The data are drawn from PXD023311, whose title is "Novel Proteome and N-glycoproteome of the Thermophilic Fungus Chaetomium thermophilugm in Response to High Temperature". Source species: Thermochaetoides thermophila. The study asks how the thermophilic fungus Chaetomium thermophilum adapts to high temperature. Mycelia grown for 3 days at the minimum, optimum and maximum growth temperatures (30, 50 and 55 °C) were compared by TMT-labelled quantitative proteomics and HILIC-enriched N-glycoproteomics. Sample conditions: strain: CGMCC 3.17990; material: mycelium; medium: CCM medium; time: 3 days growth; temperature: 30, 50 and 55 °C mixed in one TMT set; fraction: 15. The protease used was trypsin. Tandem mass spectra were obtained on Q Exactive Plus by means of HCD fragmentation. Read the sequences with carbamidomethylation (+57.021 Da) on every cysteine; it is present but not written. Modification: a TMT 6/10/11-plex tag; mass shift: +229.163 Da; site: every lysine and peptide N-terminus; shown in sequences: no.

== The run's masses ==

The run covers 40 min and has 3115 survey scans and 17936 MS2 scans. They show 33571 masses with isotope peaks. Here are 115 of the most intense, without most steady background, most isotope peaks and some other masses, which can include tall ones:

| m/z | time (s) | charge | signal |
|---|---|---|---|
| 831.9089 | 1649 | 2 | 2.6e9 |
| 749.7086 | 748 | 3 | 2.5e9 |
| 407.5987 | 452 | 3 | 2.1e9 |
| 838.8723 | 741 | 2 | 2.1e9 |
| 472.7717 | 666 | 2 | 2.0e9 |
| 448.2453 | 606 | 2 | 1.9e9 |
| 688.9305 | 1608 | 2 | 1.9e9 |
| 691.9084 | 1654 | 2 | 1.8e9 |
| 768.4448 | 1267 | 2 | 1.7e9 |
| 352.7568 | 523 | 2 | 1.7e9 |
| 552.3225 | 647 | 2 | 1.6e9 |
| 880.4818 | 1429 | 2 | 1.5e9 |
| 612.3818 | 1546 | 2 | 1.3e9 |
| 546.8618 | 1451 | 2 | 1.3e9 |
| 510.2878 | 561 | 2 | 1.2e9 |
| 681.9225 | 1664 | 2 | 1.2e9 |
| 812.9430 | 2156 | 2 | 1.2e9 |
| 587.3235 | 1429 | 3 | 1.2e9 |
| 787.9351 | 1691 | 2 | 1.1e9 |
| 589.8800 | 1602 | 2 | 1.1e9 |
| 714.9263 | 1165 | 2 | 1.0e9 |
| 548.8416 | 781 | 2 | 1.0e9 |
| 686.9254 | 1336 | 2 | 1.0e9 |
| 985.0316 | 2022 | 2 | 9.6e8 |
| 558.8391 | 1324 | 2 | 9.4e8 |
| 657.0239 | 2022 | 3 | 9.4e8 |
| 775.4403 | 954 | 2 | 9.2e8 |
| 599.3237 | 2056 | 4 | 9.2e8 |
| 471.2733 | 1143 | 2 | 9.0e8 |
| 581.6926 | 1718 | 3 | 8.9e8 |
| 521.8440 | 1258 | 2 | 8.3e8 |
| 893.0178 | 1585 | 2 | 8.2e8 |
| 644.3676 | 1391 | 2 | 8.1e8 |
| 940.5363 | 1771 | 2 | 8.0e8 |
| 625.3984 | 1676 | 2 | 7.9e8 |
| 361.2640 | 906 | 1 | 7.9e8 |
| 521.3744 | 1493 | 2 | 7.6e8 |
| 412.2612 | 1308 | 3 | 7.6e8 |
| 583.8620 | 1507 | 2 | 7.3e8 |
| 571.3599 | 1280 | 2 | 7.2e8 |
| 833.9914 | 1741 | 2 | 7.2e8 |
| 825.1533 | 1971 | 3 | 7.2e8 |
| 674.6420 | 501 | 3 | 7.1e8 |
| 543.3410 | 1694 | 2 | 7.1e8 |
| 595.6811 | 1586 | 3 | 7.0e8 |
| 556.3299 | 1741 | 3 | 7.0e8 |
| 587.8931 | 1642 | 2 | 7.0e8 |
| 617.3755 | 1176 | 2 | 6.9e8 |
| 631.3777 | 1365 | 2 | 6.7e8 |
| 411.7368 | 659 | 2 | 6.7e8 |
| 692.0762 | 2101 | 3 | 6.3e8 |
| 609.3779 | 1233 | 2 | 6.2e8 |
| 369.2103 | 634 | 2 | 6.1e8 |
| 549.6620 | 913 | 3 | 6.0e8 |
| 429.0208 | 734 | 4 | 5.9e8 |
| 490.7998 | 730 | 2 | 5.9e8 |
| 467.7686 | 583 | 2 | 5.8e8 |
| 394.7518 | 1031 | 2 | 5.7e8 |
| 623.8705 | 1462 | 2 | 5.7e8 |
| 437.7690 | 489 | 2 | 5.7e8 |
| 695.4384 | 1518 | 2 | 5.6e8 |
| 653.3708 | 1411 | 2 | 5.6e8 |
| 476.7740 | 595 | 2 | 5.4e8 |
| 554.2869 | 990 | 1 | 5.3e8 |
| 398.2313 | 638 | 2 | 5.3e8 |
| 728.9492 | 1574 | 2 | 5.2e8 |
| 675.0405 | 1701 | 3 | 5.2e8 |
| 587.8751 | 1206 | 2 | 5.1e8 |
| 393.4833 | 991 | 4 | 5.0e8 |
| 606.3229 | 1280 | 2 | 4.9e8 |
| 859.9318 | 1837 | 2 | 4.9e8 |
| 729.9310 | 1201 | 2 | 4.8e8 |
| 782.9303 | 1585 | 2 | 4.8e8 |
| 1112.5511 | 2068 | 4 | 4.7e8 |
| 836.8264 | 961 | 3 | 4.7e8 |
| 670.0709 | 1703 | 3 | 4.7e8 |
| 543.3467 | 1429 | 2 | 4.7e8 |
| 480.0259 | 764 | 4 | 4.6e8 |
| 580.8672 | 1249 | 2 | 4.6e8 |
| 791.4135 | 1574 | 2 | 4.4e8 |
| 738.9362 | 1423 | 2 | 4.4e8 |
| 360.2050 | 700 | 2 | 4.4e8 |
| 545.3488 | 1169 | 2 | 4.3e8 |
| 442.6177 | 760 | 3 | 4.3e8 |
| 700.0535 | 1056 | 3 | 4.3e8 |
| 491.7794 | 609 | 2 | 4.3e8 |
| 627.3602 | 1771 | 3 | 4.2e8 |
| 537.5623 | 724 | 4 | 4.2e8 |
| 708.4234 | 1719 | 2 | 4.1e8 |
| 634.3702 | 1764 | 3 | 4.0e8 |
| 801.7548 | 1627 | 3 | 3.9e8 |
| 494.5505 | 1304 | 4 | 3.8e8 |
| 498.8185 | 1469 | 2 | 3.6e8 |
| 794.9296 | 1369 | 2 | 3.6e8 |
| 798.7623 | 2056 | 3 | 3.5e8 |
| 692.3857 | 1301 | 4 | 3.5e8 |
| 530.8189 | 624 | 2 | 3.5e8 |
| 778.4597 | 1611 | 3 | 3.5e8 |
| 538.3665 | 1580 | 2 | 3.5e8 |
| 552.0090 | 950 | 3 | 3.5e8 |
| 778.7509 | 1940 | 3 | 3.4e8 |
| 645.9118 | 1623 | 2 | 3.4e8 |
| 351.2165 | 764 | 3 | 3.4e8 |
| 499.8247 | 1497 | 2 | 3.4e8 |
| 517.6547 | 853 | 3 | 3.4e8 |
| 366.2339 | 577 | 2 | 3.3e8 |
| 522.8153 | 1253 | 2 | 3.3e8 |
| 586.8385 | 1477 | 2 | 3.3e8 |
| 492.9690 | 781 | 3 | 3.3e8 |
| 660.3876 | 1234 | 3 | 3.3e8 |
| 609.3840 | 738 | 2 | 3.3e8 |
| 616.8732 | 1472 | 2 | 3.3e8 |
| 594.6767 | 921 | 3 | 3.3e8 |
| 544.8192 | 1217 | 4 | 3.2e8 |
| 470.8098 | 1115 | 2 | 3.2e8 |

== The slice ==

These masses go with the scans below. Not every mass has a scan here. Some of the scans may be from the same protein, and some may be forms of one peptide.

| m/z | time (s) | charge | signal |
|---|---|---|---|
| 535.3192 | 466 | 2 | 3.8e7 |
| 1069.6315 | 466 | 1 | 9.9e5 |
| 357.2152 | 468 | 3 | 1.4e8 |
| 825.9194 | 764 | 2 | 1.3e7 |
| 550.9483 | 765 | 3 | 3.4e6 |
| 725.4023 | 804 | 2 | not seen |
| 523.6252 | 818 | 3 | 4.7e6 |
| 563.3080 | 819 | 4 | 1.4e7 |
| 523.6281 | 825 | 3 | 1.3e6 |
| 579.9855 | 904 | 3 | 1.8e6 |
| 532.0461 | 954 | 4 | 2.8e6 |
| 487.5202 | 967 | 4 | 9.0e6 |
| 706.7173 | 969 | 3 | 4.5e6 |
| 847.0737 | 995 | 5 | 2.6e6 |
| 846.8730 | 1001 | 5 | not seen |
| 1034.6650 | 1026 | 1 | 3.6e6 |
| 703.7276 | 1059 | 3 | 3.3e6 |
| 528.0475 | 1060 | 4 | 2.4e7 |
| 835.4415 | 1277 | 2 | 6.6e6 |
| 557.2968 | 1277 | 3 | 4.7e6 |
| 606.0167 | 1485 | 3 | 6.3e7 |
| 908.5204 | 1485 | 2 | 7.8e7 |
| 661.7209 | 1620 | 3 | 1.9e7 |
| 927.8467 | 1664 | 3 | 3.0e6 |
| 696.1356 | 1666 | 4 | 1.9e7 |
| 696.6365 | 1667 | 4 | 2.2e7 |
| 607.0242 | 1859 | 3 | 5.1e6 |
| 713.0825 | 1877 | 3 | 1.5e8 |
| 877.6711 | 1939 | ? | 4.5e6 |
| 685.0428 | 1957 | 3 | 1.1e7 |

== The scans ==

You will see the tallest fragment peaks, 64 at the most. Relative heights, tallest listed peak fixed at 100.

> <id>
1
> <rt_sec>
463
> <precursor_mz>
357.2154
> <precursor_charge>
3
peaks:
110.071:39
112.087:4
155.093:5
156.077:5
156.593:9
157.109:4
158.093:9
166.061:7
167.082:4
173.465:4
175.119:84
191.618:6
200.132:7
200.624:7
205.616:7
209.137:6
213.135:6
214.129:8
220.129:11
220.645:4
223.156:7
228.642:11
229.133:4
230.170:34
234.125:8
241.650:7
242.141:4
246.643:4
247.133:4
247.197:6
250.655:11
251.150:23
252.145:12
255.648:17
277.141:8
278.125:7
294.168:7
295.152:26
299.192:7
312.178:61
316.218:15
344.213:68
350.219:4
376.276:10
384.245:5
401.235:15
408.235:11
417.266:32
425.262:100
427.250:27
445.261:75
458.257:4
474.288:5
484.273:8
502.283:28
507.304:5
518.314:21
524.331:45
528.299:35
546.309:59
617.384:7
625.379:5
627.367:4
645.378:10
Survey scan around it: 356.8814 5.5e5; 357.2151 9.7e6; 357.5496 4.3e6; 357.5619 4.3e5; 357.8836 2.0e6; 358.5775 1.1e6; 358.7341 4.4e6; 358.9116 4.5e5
Peaks accounted for: 175.119 [y1], 312.178 [y2], 156.593 [y2 2+], 425.262 [y3], 213.135 [y3 2+], 524.331 [y4], 625.379 [y5], 344.213 [b1], 445.261 [b2], 546.309 [b3], 645.378 [b4], 157.109 [y1-H2O], 158.093 [y1-NH3], 294.168 [y2-H2O], 295.152 [y2-NH3], 408.235 [y3-NH3], 507.304 [y4-NH3], 427.250 [b2-H2O], 528.299 [b3-H2O], 627.367 [b4-H2O], 316.218 [a1], 417.266 [a2], 518.314 [a3], 617.384 [a4], 223.156 [internal LH-CO], 251.150 [internal LH], 350.219 [internal VLH], 110.071 [H immonium], 112.087 [R-NH3 immonium], 230.170 [intact tag]
ID: NTTVLHR
Estimated confidence: 99%

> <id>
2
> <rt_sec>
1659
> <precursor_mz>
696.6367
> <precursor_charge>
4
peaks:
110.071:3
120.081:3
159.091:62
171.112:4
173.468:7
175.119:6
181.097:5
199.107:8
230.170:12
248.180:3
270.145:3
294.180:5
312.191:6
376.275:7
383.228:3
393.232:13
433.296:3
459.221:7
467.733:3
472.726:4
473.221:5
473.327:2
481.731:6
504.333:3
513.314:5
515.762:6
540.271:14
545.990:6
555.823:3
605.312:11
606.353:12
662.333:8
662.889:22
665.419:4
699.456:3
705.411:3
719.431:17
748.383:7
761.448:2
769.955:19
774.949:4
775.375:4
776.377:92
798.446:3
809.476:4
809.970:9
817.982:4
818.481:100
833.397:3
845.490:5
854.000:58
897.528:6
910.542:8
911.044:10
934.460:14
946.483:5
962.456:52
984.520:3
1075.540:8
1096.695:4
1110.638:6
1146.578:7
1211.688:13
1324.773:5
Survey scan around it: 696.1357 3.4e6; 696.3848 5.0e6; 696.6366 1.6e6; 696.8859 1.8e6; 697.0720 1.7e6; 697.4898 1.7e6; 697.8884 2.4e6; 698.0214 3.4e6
Peaks accounted for: 175.119 [y1], 540.271 [y4], 897.528 [y5], 1110.638 [y7], 555.823 [y7 2+], 1211.688 [y8], 606.353 [y8 2+], 1324.773 [y9], 662.889 [y9 2+], 719.431 [y10 2+], 769.955 [y11 2+], 818.481 [y12 2+], 545.990 [y12 3+], 854.000 [y13 2+], 910.542 [y14 2+], 393.232 [b1], 605.312 [b3], 662.333 [b4], 776.377 [b5], 962.456 [b6], 1075.540 [b7], 1146.578 [b8], 761.448 [y11-NH3 2+], 809.476 [y12-H2O 2+], 809.970 [y12-NH3 2+], 845.490 [y13-NH3 2+], 748.383 [a5], 934.460 [a6], 171.112 [internal PT-CO], 181.097 [internal PT-H2O], 199.107 [internal PT], 270.145 [internal APT], 294.180 [internal PTI-H2O], 312.191 [internal PTI], 383.228 [internal IAPT], 110.071 [H immonium], 159.091 [W immonium], 230.170 [intact tag], 911.044 [y14 2+ M+1]
ID: YPDGNWIAPTIITNVKPHMR at M+2
Estimated confidence: 99%

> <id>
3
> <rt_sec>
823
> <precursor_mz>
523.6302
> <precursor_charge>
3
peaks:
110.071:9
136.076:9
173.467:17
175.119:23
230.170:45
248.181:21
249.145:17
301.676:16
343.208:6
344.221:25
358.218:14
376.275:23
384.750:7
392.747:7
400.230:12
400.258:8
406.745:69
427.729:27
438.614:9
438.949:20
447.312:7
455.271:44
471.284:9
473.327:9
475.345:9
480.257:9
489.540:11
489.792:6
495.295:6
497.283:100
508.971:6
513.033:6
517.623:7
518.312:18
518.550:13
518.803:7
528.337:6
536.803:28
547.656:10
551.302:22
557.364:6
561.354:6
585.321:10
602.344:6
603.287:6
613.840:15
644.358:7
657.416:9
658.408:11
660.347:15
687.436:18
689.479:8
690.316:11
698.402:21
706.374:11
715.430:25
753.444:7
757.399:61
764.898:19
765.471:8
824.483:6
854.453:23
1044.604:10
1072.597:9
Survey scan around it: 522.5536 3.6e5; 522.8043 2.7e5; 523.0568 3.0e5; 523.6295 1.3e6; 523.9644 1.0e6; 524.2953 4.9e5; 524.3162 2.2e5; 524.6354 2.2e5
Peaks accounted for: 175.119 [y1], 343.208 [y3], 400.230 [y4], 497.283 [y5], 249.145 [y5 2+], 660.347 [y6], 757.399 [y7], 854.453 [y8], 427.729 [y8 2+], 602.344 [b3], 301.676 [b3 2+], 715.430 [b4], 358.218 [b4 2+], 406.745 [b5 2+], 455.271 [b6 2+], 1072.597 [b7], 536.803 [b7 2+], 613.840 [b9 2+], 480.257 [y5-NH3], 698.402 [b4-NH3], 687.436 [a4], 1044.604 [a7], 517.623 [precursor-H2O 3+], 136.076 [Y immonium], 230.170 [intact tag]
ID: RESLPPYPGPAR
Estimated confidence: 99%

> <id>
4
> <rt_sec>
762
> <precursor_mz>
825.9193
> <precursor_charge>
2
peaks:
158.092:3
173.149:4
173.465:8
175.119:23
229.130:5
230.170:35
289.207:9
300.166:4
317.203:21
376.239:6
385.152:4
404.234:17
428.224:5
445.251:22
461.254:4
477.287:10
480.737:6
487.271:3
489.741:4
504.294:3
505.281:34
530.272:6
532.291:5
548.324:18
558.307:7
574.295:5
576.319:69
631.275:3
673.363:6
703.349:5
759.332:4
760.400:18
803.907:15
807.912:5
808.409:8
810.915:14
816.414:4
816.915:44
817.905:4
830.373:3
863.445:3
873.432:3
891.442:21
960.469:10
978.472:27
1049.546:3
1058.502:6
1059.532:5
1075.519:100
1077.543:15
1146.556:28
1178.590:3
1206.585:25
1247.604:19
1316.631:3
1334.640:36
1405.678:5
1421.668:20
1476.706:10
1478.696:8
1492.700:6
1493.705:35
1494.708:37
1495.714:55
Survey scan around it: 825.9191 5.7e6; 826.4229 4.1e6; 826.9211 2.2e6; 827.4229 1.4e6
Peaks accounted for: 175.119 [y1], 445.251 [y4], 574.295 [y5], 489.741 [y9 2+], 1075.519 [y10], 1146.556 [y11], 1247.604 [y12], 317.203 [b1], 404.234 [b2], 505.281 [b3], 576.319 [b4], 760.400 [b6], 891.442 [b7], 978.472 [b8], 1077.543 [b9], 1206.585 [b10], 1334.640 [b11], 1405.678 [b12], 1476.706 [b13], 158.092 [y1-NH3], 229.130 [y2-NH3], 300.166 [y3-NH3], 428.224 [y4-NH3], 1058.502 [y10-NH3], 487.271 [b3-H2O], 558.307 [b4-H2O], 873.432 [b7-H2O], 960.469 [b8-H2O], 1059.532 [b9-H2O], 1316.631 [b11-H2O], 289.207 [a1], 376.239 [a2], 477.287 [a3], 548.324 [a4], 863.445 [a7], 1049.546 [a9], 1178.590 [a10], 816.915 [precursor-H2O 2+], 631.275 [internal PSMSVE], 230.170 [intact tag]
ID: SSTAPSMSVEQAAR
Estimated confidence: 99%

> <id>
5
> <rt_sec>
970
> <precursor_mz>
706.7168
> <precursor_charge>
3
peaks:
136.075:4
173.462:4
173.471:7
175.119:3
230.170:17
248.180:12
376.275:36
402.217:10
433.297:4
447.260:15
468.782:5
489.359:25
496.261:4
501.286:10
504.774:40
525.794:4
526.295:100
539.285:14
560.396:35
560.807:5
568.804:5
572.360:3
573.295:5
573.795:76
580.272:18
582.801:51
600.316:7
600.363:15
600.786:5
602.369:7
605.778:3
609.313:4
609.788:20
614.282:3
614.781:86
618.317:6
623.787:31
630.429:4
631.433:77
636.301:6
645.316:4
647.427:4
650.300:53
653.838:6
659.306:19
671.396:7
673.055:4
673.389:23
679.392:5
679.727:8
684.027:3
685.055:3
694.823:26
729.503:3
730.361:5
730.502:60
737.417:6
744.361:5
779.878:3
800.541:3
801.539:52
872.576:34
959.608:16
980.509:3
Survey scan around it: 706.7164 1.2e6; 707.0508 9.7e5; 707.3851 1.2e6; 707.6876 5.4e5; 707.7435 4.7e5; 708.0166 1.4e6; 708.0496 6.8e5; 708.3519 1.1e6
Peaks accounted for: -
ID: unidentified

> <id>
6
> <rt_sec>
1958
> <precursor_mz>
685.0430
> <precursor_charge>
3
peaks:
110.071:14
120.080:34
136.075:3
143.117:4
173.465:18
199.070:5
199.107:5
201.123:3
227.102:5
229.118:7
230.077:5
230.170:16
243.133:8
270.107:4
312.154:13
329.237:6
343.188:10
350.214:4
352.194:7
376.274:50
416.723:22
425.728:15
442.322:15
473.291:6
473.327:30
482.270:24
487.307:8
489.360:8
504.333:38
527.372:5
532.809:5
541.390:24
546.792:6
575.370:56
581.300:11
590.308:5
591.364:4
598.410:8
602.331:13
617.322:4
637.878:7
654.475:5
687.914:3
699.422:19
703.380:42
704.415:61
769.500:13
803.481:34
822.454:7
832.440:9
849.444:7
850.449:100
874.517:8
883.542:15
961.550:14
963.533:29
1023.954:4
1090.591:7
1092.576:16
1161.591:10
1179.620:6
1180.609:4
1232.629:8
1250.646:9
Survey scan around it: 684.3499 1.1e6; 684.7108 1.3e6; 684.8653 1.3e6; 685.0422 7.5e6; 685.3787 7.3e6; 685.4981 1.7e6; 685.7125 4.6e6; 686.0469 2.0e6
Peaks accounted for: 376.274 [y1], 504.333 [y2], 575.370 [y3], 704.415 [y4], 803.481 [y5], 874.517 [y6], 961.550 [y7], 1090.591 [y8], 473.291 [b3], 602.331 [b4], 703.380 [b5], 850.449 [b6], 963.533 [b7], 1092.576 [b8], 1250.646 [b10], 487.307 [y2-NH3], 832.440 [b6-H2O], 1161.591 [b9-H2O], 1232.629 [b10-H2O], 822.454 [a6], 201.123 [internal VE-CO], 229.118 [internal VE], 243.133 [internal LE], 120.080 [F immonium], 230.170 [intact tag]
ID: SGVETFLESAVEAQK
Estimated confidence: 99%

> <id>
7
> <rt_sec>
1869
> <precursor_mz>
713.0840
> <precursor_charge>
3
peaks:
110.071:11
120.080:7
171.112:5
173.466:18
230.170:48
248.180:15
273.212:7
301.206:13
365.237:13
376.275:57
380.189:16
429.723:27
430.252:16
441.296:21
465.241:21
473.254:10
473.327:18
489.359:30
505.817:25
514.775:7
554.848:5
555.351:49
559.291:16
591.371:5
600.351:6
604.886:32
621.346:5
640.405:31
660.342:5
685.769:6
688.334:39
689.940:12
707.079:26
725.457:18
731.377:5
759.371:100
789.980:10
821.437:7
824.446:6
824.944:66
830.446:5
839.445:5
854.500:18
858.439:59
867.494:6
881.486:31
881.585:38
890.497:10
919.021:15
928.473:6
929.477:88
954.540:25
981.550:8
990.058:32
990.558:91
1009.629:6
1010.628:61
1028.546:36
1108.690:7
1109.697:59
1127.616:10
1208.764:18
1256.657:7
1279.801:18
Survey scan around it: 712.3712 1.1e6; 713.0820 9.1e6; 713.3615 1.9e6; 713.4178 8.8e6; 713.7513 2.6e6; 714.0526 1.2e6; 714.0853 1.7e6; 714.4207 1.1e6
Peaks accounted for: -
ID: unknown

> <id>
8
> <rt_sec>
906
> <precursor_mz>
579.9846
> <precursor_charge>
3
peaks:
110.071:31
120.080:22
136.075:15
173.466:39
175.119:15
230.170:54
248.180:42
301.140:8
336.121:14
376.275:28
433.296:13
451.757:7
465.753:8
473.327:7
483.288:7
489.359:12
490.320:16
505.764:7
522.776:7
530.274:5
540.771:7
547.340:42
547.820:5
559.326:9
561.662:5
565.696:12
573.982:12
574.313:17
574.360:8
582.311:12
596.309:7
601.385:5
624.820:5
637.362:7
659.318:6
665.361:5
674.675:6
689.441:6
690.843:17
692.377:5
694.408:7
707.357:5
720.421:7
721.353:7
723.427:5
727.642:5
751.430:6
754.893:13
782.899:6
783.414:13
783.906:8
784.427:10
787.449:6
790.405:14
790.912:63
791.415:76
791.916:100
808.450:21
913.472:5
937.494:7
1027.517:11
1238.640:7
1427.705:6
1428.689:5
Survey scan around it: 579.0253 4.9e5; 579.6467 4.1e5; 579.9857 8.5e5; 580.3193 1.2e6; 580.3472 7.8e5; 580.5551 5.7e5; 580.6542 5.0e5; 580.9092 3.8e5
Peaks accounted for: 376.275 [y1], 433.296 [y2], 490.320 [y3], 547.340 [y4], 694.408 [y5], 751.430 [y6], 808.450 [y7], 937.494 [y8], 1238.640 [y11], 465.753 [b6 2+], 522.776 [b8 2+], 596.309 [b9 2+], 624.820 [b10 2+], 483.288 [b2-NH3], 637.362 [b4-NH3], 784.427 [b5-NH3], 913.472 [b6-NH3], 1027.517 [b8-NH3], 573.982 [precursor-H2O 3+], 574.313 [precursor-NH3 3+], 120.080 [F immonium], 230.170 [intact tag]
ID: NRPGFEGGFGGGK
Estimated confidence: 99%

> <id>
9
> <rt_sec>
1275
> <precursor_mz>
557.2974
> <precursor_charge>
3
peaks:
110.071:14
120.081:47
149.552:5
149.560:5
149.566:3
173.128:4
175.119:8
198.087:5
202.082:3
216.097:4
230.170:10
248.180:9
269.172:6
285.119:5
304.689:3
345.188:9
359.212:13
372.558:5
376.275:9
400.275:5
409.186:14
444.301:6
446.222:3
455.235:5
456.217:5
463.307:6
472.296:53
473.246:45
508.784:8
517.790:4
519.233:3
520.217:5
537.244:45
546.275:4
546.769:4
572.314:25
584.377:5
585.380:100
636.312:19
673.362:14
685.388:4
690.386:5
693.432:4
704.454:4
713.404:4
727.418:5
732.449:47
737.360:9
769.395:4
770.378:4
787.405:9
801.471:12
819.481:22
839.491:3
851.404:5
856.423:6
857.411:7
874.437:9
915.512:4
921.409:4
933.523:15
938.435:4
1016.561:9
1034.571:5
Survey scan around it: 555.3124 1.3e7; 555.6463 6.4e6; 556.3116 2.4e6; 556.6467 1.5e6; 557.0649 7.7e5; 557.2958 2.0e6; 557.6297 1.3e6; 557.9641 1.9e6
Peaks accounted for: 175.119 [y1], 409.186 [y3], 537.244 [y4], 636.312 [y5], 737.360 [y6], 851.404 [y7], 938.435 [y8], 359.212 [b1], 472.296 [b2], 585.380 [b3], 732.449 [b4], 819.481 [b5], 933.523 [b6], 1034.571 [b7], 345.188 [y3-CH4SO], 473.246 [y4-CH4SO], 519.233 [y4-H2O], 520.217 [y4-NH3], 572.314 [y5-CH4SO], 673.362 [y6-CH4SO], 787.405 [y7-CH4SO], 874.437 [y8-CH4SO], 921.409 [y8-NH3], 801.471 [b5-H2O], 915.512 [b6-H2O], 1016.561 [b7-H2O], 444.301 [a2], 704.454 [a4], 198.087 [internal NT-H2O], 202.082 [internal SN], 216.097 [internal NT], 120.081 [F immonium], 230.170 [intact tag]
ID: EIIFSNTVQSM[+15.9949]R
Estimated confidence: 99%

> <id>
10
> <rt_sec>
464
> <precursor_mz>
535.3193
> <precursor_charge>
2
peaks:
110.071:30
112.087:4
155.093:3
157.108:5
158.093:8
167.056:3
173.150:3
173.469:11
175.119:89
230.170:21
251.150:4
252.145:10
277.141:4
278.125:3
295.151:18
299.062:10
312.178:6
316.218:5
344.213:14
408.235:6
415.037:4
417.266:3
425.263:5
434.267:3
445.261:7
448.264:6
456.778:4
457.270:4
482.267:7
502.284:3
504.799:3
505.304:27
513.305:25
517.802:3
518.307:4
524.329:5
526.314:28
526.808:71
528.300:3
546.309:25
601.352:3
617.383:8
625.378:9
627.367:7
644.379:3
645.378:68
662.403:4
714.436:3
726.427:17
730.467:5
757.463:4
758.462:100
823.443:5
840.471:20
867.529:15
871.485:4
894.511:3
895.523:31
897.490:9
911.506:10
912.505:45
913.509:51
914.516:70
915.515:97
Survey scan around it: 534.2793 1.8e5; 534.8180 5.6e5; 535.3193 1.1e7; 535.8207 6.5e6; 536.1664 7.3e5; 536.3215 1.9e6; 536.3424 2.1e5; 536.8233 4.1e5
The same neutral mass as scan 1, at another charge and at about the same time. Recurring here: that scan's b2, b3, b4, y1, y2, y3, y4 and y5.
Peaks accounted for: 175.119 [y1], 312.178 [y2], 425.263 [y3], 524.329 [y4], 625.378 [y5], 726.427 [y6], 344.213 [b1], 445.261 [b2], 546.309 [b3], 645.378 [b4], 758.462 [b5], 895.523 [b6], 448.264 [b6 2+], 157.108 [y1-H2O], 158.093 [y1-NH3], 295.151 [y2-NH3], 408.235 [y3-NH3], 528.300 [b3-H2O], 627.367 [b4-H2O], 316.218 [a1], 417.266 [a2], 617.383 [a4], 730.467 [a5], 867.529 [a6], 526.314 [precursor-H2O 2+], 526.808 [precursor-NH3 2+], 251.150 [internal LH], 110.071 [H immonium], 112.087 [R-NH3 immonium], 230.170 [intact tag]
ID: NTTVLHR
Estimated confidence: 99%

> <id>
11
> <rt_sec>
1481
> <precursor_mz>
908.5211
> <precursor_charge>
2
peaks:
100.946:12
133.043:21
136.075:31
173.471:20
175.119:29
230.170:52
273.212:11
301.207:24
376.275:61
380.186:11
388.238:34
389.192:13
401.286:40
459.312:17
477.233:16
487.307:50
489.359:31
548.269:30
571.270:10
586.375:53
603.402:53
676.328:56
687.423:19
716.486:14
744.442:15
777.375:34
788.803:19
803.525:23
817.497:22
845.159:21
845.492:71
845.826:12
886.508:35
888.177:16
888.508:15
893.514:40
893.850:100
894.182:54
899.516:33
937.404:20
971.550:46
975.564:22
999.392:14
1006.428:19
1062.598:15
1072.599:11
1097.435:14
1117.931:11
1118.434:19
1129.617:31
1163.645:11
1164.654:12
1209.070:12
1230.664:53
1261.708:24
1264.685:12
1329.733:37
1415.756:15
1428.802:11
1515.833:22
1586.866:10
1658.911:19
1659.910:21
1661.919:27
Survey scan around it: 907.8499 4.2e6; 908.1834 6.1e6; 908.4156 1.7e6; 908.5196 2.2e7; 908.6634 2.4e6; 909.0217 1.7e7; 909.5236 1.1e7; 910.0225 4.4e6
Peaks accounted for: 175.119 [y1], 401.286 [y3], 971.550 [y9], 1072.599 [y10], 1129.617 [y11], 1230.664 [y12], 1329.733 [y13], 1428.802 [y14], 1515.833 [y15], 301.207 [b1], 388.238 [b2], 487.307 [b3], 586.375 [b4], 687.423 [b5], 744.442 [b6], 845.492 [b7], 1415.756 [b13], 273.212 [a1], 459.312 [a3], 817.497 [a7], 899.516 [precursor-H2O 2+], 571.270 [internal PGTVTD], 230.170 [intact tag]
ID: ASVVTGTPGTVTDLIR
Estimated confidence: 99%

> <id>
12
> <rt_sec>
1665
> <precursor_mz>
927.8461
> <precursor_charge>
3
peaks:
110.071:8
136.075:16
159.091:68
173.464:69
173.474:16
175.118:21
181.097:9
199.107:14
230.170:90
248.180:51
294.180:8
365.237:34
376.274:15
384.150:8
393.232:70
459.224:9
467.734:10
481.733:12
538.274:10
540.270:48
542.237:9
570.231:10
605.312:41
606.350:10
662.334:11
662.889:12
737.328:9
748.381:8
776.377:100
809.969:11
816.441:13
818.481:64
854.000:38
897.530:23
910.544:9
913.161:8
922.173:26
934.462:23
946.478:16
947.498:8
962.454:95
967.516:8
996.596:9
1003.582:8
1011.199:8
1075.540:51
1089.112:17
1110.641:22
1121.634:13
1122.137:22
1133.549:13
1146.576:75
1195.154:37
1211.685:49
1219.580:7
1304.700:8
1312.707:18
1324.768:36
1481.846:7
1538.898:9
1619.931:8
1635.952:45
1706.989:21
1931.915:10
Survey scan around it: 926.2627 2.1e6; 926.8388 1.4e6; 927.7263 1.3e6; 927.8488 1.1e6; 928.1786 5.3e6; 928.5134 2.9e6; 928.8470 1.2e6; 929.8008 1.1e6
Peaks accounted for: 175.118 [y1], 540.270 [y4], 897.530 [y5], 996.596 [y6], 1110.641 [y7], 1211.685 [y8], 606.350 [y8 2+], 1324.768 [y9], 662.889 [y9 2+], 1538.898 [y11], 1635.952 [y12], 818.481 [y12 2+], 1706.989 [y13], 854.000 [y13 2+], 910.544 [y14 2+], 1003.582 [y15 2+], 1089.112 [y17 2+], 1195.154 [y19 2+], 393.232 [b1], 605.312 [b3], 662.334 [b4], 776.377 [b5], 962.454 [b6], 1075.540 [b7], 1146.576 [b8], 1121.634 [b16 2+], 809.969 [y12-NH3 2+], 365.237 [a1], 748.381 [a5], 934.462 [a6], 922.173 [precursor-NH3 3+], 181.097 [internal PT-H2O], 199.107 [internal PT], 384.150 [internal PDGN], 570.231 [internal PDGNW], 110.071 [H immonium], 136.075 [Y immonium], 159.091 [W immonium], 230.170 [intact tag], 1122.137 [b16 2+ M+1]
ID: YPDGNWIAPTIITNVKPHMR
Estimated confidence: 99%

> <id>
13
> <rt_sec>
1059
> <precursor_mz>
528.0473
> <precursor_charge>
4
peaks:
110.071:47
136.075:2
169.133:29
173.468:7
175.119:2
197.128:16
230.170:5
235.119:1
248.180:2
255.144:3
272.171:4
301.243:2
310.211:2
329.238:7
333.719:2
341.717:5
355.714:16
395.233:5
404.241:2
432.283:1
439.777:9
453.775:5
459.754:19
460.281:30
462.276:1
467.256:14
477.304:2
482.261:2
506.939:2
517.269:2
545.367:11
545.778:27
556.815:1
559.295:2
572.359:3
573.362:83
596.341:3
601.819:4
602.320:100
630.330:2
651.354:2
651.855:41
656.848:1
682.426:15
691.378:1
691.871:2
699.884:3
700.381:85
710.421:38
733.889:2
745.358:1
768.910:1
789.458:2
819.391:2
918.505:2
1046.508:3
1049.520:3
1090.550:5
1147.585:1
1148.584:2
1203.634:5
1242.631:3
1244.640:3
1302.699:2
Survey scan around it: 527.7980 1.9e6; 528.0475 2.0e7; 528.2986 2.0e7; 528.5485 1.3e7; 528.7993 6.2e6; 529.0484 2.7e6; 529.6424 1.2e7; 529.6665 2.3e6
Peaks accounted for: 175.119 [y1], 272.171 [y2], 789.458 [y4], 395.233 [y4 2+], 918.505 [y5], 459.754 [y5 2+], 517.269 [y6 2+], 1090.550 [y7], 545.778 [y7 2+], 1203.634 [y8], 602.320 [y8 2+], 1302.699 [y9], 651.855 [y9 2+], 700.381 [y10 2+], 467.256 [y10 3+], 768.910 [y11 2+], 329.238 [b1], 460.281 [b2], 573.362 [b3], 710.421 [b4], 355.714 [b4 2+], 404.241 [b5 2+], 453.775 [b6 2+], 596.341 [b9 2+], 255.144 [y2-NH3], 691.378 [y10-H2O 2+], 691.871 [y10-NH3 2+], 301.243 [a1], 432.283 [a2], 545.367 [a3], 682.426 [a4], 169.133 [internal PV-CO], 197.128 [internal PV], 235.119 [internal HP], 310.211 [internal PVL], 482.261 [internal PVLGD], 110.071 [H immonium], 230.170 [intact tag]
ID: VMLHPVLGDECKPR
Estimated confidence: 99%

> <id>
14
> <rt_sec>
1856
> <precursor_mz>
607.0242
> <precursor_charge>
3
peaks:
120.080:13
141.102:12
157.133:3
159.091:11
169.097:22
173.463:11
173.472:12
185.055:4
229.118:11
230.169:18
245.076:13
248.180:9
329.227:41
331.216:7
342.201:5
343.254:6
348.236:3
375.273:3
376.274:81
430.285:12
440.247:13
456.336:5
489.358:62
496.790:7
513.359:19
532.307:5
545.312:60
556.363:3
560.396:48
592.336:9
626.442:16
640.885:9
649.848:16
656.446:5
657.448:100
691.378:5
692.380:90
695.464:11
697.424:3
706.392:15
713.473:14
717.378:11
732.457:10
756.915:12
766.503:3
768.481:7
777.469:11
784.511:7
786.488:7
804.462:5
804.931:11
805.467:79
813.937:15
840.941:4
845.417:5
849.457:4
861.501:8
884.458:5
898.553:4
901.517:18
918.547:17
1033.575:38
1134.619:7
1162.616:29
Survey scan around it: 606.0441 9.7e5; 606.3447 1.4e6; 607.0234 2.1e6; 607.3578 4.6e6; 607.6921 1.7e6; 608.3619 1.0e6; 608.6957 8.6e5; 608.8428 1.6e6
Peaks accounted for: 376.274 [y1], 489.358 [y2], 560.396 [y3], 657.448 [y4], 329.227 [y4 2+], 786.488 [y5], 901.517 [y6], 331.216 [b1], 430.285 [b2], 545.312 [b3], 692.380 [b4], 805.467 [b5], 918.547 [b6], 1033.575 [b7], 1162.616 [b8], 768.481 [y5-H2O], 777.469 [a5], 1134.619 [a8], 141.102 [internal PA-CO], 169.097 [internal PA], 229.118 [internal LD], 245.076 [internal DE], 342.201 [internal LLD], 120.080 [F immonium], 230.169 [intact tag]
ID: TVN[+0.9840]FLLDEPAIK
Estimated confidence: 99%

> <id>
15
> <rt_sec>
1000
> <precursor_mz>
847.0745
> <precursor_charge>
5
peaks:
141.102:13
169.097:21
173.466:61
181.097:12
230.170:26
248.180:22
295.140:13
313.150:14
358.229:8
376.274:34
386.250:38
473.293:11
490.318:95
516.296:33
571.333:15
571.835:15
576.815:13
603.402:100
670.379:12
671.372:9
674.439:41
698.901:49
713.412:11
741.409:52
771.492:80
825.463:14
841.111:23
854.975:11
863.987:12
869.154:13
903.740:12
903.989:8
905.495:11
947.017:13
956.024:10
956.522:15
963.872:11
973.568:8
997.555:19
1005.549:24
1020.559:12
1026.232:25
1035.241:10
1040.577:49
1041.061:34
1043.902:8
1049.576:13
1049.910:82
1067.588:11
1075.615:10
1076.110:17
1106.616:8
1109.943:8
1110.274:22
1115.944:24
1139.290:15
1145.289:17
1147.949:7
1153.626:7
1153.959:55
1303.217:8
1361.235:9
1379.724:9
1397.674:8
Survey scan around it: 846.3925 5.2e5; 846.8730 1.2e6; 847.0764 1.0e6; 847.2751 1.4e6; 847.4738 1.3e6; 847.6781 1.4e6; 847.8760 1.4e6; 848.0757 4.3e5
Peaks accounted for: 376.274 [y1], 490.318 [y2], 603.402 [y3], 674.439 [y4], 771.492 [y5], 386.250 [y5 2+], 1075.615 [y19 2+], 358.229 [b1], 516.296 [b3], 670.379 [b5], 741.409 [b6], 698.901 [b11 2+], 854.975 [b14 2+], 905.495 [b15 2+], 956.024 [b16 2+], 1005.549 [b17 2+], 1303.217 [b23 2+], 869.154 [b23 3+], 1026.232 [b28 3+], 1049.910 [b29 3+], 1115.944 [b31 3+], 1153.959 [b32 3+], 473.293 [y2-NH3], 947.017 [b16-H2O 2+], 713.412 [a6], 141.102 [internal AP-CO], 169.097 [internal AP], 295.140 [internal PSQ-H2O], 313.150 [internal PSQ], 230.170 [intact tag], 956.522 [b16 2+ M+1], 1076.110 [y19 2+ M+1]
ID: QSAPGAPGSGKPSQTTVAPIGTRPSVTSAPTNPALNK at M+1
Estimated confidence: 90%
Could also be: QSAPGAPGSGKPSQTTVAPIGTRPSVTSAPTN[+0.9840]PALNK 10%

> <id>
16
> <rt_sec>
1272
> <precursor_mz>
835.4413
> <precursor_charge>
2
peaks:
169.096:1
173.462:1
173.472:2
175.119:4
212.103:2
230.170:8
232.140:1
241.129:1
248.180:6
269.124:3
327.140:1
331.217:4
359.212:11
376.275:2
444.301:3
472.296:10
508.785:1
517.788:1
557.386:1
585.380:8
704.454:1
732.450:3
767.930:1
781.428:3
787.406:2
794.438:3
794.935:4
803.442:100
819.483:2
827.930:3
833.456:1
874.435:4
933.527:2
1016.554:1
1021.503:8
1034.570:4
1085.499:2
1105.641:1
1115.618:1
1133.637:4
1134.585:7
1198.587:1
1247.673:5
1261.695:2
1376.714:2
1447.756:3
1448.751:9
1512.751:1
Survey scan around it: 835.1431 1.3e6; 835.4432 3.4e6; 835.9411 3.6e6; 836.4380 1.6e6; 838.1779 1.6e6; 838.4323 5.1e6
Same neutral mass as scan 9, in a different charge state and at about the same time. Shared peaks include scan 9's b1, b2, b3, b4, b5, b6, b7 and y1.
Peaks accounted for: 175.119 [y1], 1085.499 [y9], 1198.587 [y10], 359.212 [b1], 472.296 [b2], 585.380 [b3], 732.450 [b4], 819.483 [b5], 933.527 [b6], 1034.570 [b7], 1133.637 [b8], 1261.695 [b9], 787.406 [y7-CH4SO], 874.435 [y8-CH4SO], 1021.503 [y9-CH4SO], 1134.585 [y10-CH4SO], 1247.673 [y11-CH4SO], 1016.554 [b7-H2O], 1115.618 [b8-H2O], 331.217 [a1], 444.301 [a2], 557.386 [a3], 704.454 [a4], 1105.641 [a8], 803.442 [precursor-CH4SO 2+], 230.170 [intact tag]
ID: EIIFSNTVQSM[+15.9949]R
Estimated confidence: 99%

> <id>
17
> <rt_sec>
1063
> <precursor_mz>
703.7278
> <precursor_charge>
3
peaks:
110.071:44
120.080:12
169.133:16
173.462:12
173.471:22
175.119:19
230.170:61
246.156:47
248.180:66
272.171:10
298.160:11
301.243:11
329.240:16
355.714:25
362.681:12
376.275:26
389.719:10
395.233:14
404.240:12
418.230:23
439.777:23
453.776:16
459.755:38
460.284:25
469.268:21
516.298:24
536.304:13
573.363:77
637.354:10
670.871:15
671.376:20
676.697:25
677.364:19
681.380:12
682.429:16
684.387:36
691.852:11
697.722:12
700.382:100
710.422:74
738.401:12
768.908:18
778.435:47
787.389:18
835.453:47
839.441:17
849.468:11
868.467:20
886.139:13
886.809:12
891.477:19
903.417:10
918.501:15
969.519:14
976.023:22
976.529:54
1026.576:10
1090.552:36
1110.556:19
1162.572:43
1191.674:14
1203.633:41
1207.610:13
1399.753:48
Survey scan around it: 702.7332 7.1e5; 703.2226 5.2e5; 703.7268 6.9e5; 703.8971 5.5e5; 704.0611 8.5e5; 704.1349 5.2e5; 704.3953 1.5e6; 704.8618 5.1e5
Same neutral mass as scan 13, in a different charge state and at about the same time. The peaks in common include scan 13's y2, y4 2+, y5, y5 2+, y7, y8, y10 2+ and y11 2+.
Peaks accounted for: 175.119 [y1], 272.171 [y2], 395.233 [y4 2+], 918.501 [y5], 459.755 [y5 2+], 1090.552 [y7], 1203.633 [y8], 1399.753 [y10], 700.382 [y10 2+], 768.908 [y11 2+], 329.240 [b1], 460.284 [b2], 573.363 [b3], 710.422 [b4], 355.714 [b4 2+], 404.240 [b5 2+], 453.776 [b6 2+], 1191.674 [b9], 301.243 [a1], 682.429 [a4], 697.722 [precursor-H2O 3+], 110.071 [H immonium], 230.170 [intact tag]
ID: VMLHPVLGDECKPR
Estimated confidence: 99%

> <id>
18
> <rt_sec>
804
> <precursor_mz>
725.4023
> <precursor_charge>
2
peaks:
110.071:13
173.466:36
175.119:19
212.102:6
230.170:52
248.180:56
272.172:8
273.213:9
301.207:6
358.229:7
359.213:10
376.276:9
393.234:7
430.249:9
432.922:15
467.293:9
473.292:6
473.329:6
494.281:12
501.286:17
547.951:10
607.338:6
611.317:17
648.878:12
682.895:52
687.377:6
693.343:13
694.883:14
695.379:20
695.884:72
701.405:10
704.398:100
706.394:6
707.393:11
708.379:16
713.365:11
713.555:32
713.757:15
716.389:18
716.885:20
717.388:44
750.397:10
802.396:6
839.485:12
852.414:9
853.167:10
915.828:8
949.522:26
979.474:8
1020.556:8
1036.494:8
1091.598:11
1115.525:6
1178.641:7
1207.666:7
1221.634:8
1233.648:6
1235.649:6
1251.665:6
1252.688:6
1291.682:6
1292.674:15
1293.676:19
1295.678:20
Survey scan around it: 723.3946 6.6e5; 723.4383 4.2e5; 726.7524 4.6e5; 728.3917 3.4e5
Peaks accounted for: 175.119 [y1], 272.172 [y2], 949.522 [y8], 1020.556 [y9], 1091.598 [y10], 359.213 [b1], 430.249 [b2], 501.286 [b3], 839.485 [b6], 1178.641 [b9], 473.292 [a3], 716.885 [precursor-NH3 2+], 230.170 [intact tag]
ID: EAAPQLPNQPR
Estimated confidence: 80%

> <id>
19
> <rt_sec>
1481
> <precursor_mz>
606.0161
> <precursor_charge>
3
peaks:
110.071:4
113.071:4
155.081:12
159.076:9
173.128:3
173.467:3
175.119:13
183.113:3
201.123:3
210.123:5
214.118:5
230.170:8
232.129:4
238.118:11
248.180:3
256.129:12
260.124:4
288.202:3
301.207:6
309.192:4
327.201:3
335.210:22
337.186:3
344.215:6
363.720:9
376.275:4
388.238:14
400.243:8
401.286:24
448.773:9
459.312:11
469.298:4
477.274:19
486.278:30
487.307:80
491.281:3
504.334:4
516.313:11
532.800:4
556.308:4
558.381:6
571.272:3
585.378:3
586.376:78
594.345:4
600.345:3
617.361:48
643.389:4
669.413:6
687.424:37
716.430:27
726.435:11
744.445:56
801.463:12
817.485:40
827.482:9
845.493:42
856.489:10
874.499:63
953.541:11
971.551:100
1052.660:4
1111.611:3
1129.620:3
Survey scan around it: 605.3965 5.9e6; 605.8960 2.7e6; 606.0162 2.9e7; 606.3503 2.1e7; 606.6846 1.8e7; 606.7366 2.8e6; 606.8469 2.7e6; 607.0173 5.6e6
Same neutral mass as scan 11, at another charge and at about the same time. Recurring here: scan 11's b4, b5, b6, b7, y1, y3, y9 and y11.
Peaks accounted for: 175.119 [y1], 288.202 [y2], 401.286 [y3], 516.313 [y4], 617.361 [y5], 716.430 [y6], 874.499 [y8], 971.551 [y9], 486.278 [y9 2+], 1129.620 [y11], 301.207 [b1], 388.238 [b2], 487.307 [b3], 586.376 [b4], 687.424 [b5], 744.445 [b6], 845.493 [b7], 856.489 [y8-H2O], 953.541 [y9-H2O], 477.274 [y9-H2O 2+], 1111.611 [y11-H2O], 556.308 [y11-H2O 2+], 469.298 [b3-H2O], 669.413 [b5-H2O], 726.435 [b6-H2O], 827.482 [b7-H2O], 459.312 [a3], 558.381 [a4], 600.345 [precursor-NH3 3+], 155.081 [internal PG], 159.076 [internal TG], 173.128 [internal VT-CO], 183.113 [internal VT-H2O], 201.123 [internal VT], 238.118 [internal GTP-H2O], 256.129 [internal GTP], 260.124 [internal TGT], 571.272 [internal PGTVTD], 230.170 [intact tag]
ID: ASVVTGTPGTVTDLIR
Estimated confidence: 99%

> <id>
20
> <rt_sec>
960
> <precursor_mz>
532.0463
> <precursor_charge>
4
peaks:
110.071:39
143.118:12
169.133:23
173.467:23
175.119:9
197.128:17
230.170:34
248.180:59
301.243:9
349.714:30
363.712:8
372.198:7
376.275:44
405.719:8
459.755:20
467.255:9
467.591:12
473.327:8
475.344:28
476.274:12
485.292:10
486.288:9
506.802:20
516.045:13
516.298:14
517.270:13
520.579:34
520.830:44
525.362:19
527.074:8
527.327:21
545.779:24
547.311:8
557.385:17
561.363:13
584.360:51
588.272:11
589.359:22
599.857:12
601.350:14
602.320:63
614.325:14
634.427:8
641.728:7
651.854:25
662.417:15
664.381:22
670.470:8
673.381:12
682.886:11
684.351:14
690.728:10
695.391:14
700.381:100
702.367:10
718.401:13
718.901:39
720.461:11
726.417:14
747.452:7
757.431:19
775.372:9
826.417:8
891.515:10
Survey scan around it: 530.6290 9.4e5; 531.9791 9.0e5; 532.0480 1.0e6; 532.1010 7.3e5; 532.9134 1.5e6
Relative to scan 17, the neutral mass is about 15.99 Da heavier. The peaks in common include scan 17's y1, y5 2+ and y10 2+. Shifted by that mass, divided by the ion's charge: that scan's b2 to 476.274, b3 to 589.359, b4 to 726.417, b4 2+ to 363.712.
Peaks accounted for: 175.119 [y1], 459.755 [y5 2+], 517.270 [y6 2+], 545.779 [y7 2+], 602.320 [y8 2+], 651.854 [y9 2+], 700.381 [y10 2+], 467.255 [y10 3+], 476.274 [b2], 589.359 [b3], 726.417 [b4], 363.712 [b4 2+], 525.362 [b3-CH4SO], 662.417 [b4-CH4SO], 301.243 [a1], 561.363 [a3], 516.045 [precursor-CH4SO 4+], 110.071 [H immonium], 230.170 [intact tag], 467.591 [y10 3+ M+1], 516.298 [precursor-CH4SO 4+ M+1]
ID: VM[+15.9949]LHPVLGDECKPR
Estimated confidence: 99%

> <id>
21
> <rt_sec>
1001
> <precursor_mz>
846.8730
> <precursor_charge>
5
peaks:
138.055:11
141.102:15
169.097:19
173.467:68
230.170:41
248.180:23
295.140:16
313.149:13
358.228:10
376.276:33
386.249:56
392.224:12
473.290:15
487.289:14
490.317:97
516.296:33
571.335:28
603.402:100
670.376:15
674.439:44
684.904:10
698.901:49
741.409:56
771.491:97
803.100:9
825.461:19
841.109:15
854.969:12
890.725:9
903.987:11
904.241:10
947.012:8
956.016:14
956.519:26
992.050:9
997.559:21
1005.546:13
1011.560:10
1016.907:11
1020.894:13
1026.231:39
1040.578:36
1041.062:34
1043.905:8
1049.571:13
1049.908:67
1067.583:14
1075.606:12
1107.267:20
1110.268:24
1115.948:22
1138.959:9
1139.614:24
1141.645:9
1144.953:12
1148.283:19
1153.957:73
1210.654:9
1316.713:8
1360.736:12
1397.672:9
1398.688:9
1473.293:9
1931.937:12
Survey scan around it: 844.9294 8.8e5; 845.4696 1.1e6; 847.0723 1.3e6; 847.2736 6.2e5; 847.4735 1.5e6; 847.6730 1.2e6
Peaks accounted for: 376.276 [y1], 490.317 [y2], 603.402 [y3], 674.439 [y4], 771.491 [y5], 386.249 [y5 2+], 1075.606 [y19 2+], 358.228 [b1], 516.296 [b3], 670.376 [b5], 741.409 [b6], 698.901 [b11 2+], 854.969 [b14 2+], 956.016 [b16 2+], 1005.546 [b17 2+], 1026.231 [b28 3+], 1049.908 [b29 3+], 1115.948 [b31 3+], 1153.957 [b32 3+], 473.290 [y2-NH3], 1360.736 [y25-NH3 2+], 947.012 [b16-H2O 2+], 141.102 [internal AP-CO], 169.097 [internal AP], 295.140 [internal PSQ-H2O], 313.149 [internal PSQ], 230.170 [intact tag], 956.519 [b16 2+ M+1]
ID: QSAPGAPGSGKPSQTTVAPIGTRPSVTSAPTNPALNK
Estimated confidence: 90%

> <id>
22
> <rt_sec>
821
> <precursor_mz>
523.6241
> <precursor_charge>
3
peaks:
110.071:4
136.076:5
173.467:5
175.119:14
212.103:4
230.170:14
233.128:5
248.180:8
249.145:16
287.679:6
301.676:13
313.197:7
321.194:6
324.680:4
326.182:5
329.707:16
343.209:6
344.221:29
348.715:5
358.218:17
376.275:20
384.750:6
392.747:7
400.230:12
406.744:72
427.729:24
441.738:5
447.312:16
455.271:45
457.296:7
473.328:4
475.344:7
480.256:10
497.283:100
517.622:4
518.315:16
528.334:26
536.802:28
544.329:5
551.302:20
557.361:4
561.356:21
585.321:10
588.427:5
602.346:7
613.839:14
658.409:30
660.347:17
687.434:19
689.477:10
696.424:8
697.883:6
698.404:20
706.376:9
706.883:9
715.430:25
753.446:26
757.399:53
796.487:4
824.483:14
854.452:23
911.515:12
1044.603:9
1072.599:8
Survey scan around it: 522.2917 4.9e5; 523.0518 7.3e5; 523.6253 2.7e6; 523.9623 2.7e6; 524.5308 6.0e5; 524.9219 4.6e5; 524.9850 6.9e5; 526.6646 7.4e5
The same precursor as scan 3 and at about the same time. Shared peaks include scan 3's y3, y4, y5, y5 2+, y6, y7, y8 and y8 2+.
Peaks accounted for: 175.119 [y1], 343.209 [y3], 400.230 [y4], 497.283 [y5], 249.145 [y5 2+], 660.347 [y6], 757.399 [y7], 854.452 [y8], 427.729 [y8 2+], 602.346 [b3], 301.676 [b3 2+], 715.430 [b4], 358.218 [b4 2+], 406.744 [b5 2+], 455.271 [b6 2+], 1072.599 [b7], 536.802 [b7 2+], 613.839 [b9 2+], 697.883 [b11 2+], 326.182 [y3-NH3], 480.256 [y5-NH3], 698.404 [b4-NH3], 687.434 [a4], 1044.603 [a7], 517.622 [precursor-H2O 3+], 136.076 [Y immonium], 230.170 [intact tag]
ID: RESLPPYPGPAR
Estimated confidence: 90%

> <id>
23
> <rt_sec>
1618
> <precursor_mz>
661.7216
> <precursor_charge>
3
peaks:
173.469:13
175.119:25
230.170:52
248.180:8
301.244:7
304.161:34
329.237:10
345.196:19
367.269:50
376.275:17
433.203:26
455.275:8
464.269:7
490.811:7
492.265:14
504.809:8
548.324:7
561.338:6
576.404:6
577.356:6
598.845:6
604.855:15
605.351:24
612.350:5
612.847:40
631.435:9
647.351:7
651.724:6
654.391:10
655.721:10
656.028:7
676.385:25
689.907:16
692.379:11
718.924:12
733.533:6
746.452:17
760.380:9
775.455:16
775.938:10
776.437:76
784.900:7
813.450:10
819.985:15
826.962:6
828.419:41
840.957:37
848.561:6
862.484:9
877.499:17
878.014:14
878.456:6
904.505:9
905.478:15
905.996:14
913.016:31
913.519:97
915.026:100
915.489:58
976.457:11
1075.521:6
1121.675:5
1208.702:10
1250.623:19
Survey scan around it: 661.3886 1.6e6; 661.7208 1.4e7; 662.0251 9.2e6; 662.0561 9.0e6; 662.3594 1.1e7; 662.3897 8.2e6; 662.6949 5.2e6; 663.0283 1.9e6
Peaks accounted for: 376.275 [y1], 733.533 [y2], 367.269 [y2 2+], 848.561 [y3], 1121.675 [y5], 561.338 [y5 2+], 1208.702 [y6], 604.855 [y6 2+], 654.391 [y7 2+], 689.907 [y8 2+], 746.452 [y9 2+], 819.985 [y10 2+], 345.196 [b1], 492.265 [b2], 605.351 [b3], 676.385 [b4], 775.455 [b5], 862.484 [b6], 1250.623 [b9], 464.269 [a2], 577.356 [a3], 655.721 [precursor-H2O 3+], 230.170 [intact tag]
ID: DFLAVSSWDKK
Estimated confidence: 99%

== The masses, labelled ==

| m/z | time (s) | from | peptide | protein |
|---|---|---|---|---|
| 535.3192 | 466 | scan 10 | NTTVLHR | methylmalonate-semialdehyde dehydrogenase (CoA acylating) (G0SBH5) |
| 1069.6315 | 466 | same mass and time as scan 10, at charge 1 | NTTVLHR | methylmalonate-semialdehyde dehydrogenase (CoA acylating) (G0SBH5) |
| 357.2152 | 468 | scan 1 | NTTVLHR | methylmalonate-semialdehyde dehydrogenase (CoA acylating) (G0SBH5) |
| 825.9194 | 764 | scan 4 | SSTAPSMSVEQAAR | Putative vacuolar protein sorting-associated protein (G0SH11) |
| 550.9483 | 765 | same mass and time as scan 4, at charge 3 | SSTAPSMSVEQAAR | Putative vacuolar protein sorting-associated protein (G0SH11) |
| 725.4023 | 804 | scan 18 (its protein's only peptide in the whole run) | EAAPQLPNQPR (uncertain) | Uncharacterized protein (G0S923), if the peptide is right (rests on one peptide) |
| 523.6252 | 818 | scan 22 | RESLPPYPGPAR | Uncharacterized protein (G0RYE4) |
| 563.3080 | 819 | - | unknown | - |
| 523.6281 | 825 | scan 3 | RESLPPYPGPAR | Uncharacterized protein (G0RYE4) |
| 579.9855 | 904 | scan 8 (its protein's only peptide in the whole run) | NRPGFEGGFGGGK | Uncharacterized protein (G0S2I7) (rests on one peptide) |
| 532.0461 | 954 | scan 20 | VM[+15.9949]LHPVLGDECKPR | GLE2 |
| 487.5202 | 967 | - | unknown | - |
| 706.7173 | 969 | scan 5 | unknown | - |
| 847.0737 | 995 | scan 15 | QSAPGAPGSGKPSQTTVAPIGTRPSVTSAPTNPALNK at M+1 | Uncharacterized protein (G0RYE4) |
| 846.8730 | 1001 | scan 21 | QSAPGAPGSGKPSQTTVAPIGTRPSVTSAPTNPALNK | Uncharacterized protein (G0RYE4) |
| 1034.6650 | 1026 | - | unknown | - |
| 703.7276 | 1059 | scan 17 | VMLHPVLGDECKPR | GLE2 |
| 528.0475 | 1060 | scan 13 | VMLHPVLGDECKPR | GLE2 |
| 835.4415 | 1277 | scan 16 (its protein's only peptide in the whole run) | EIIFSNTVQSM[+15.9949]R | Uncharacterized protein (G0S4I2) (rests on one peptide) |
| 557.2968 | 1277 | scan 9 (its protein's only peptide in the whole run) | EIIFSNTVQSM[+15.9949]R | Uncharacterized protein (G0S4I2) (rests on one peptide) |
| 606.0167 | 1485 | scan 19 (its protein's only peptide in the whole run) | ASVVTGTPGTVTDLIR | RNA helicase (G0SDN5) (rests on one peptide) |
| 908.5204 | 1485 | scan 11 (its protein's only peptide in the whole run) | ASVVTGTPGTVTDLIR | RNA helicase (G0SDN5) (rests on one peptide) |
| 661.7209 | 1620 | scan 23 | DFLAVSSWDKK | GLE2 |
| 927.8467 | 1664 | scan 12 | YPDGNWIAPTIITNVKPHMR | methylmalonate-semialdehyde dehydrogenase (CoA acylating) (G0SBH5) |
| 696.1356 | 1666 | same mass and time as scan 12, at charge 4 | YPDGNWIAPTIITNVKPHMR | methylmalonate-semialdehyde dehydrogenase (CoA acylating) (G0SBH5) |
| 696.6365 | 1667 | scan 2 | YPDGNWIAPTIITNVKPHMR at M+2 | methylmalonate-semialdehyde dehydrogenase (CoA acylating) (G0SBH5) |
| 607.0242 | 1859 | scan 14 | TVN[+0.9840]FLLDEPAIK | methylmalonate-semialdehyde dehydrogenase (CoA acylating) (G0SBH5) |
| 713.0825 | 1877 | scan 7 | unknown | - |
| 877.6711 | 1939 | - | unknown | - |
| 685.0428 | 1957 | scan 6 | SGVETFLESAVEAQK | Putative vacuolar protein sorting-associated protein (G0SH11) |

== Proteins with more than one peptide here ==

- Scans 1, 2, 10, 12 and 14: 3 peptides of methylmalonate-semialdehyde dehydrogenase (CoA acylating) (CTHT_0053600, G0SBH5, Chaetomium thermophilum). These scans cover residues 149-155, 297-308 and 446-465 of its 589 residues.
- Scans 3, 15, 21 and 22: 2 peptides of Uncharacterized protein (CTHT_0006400, G0RYE4, Chaetomium thermophilum). These scans cover residues 70-81 and 319-355 of its 424 residues.
- Scans 4 and 6: 2 peptides of Putative vacuolar protein sorting-associated protein (CTHT_0068290, G0SH11, Chaetomium thermophilum). These scans cover residues 171-184 and 524-538 of its 589 residues.
- Scans 13, 17, 20 and 23: 2 peptides of mRNA export factor GLE2 (GLE2, G0SEA3, Chaetomium thermophilum). These scans cover residues 47-57 and 338-351 of its 357 residues.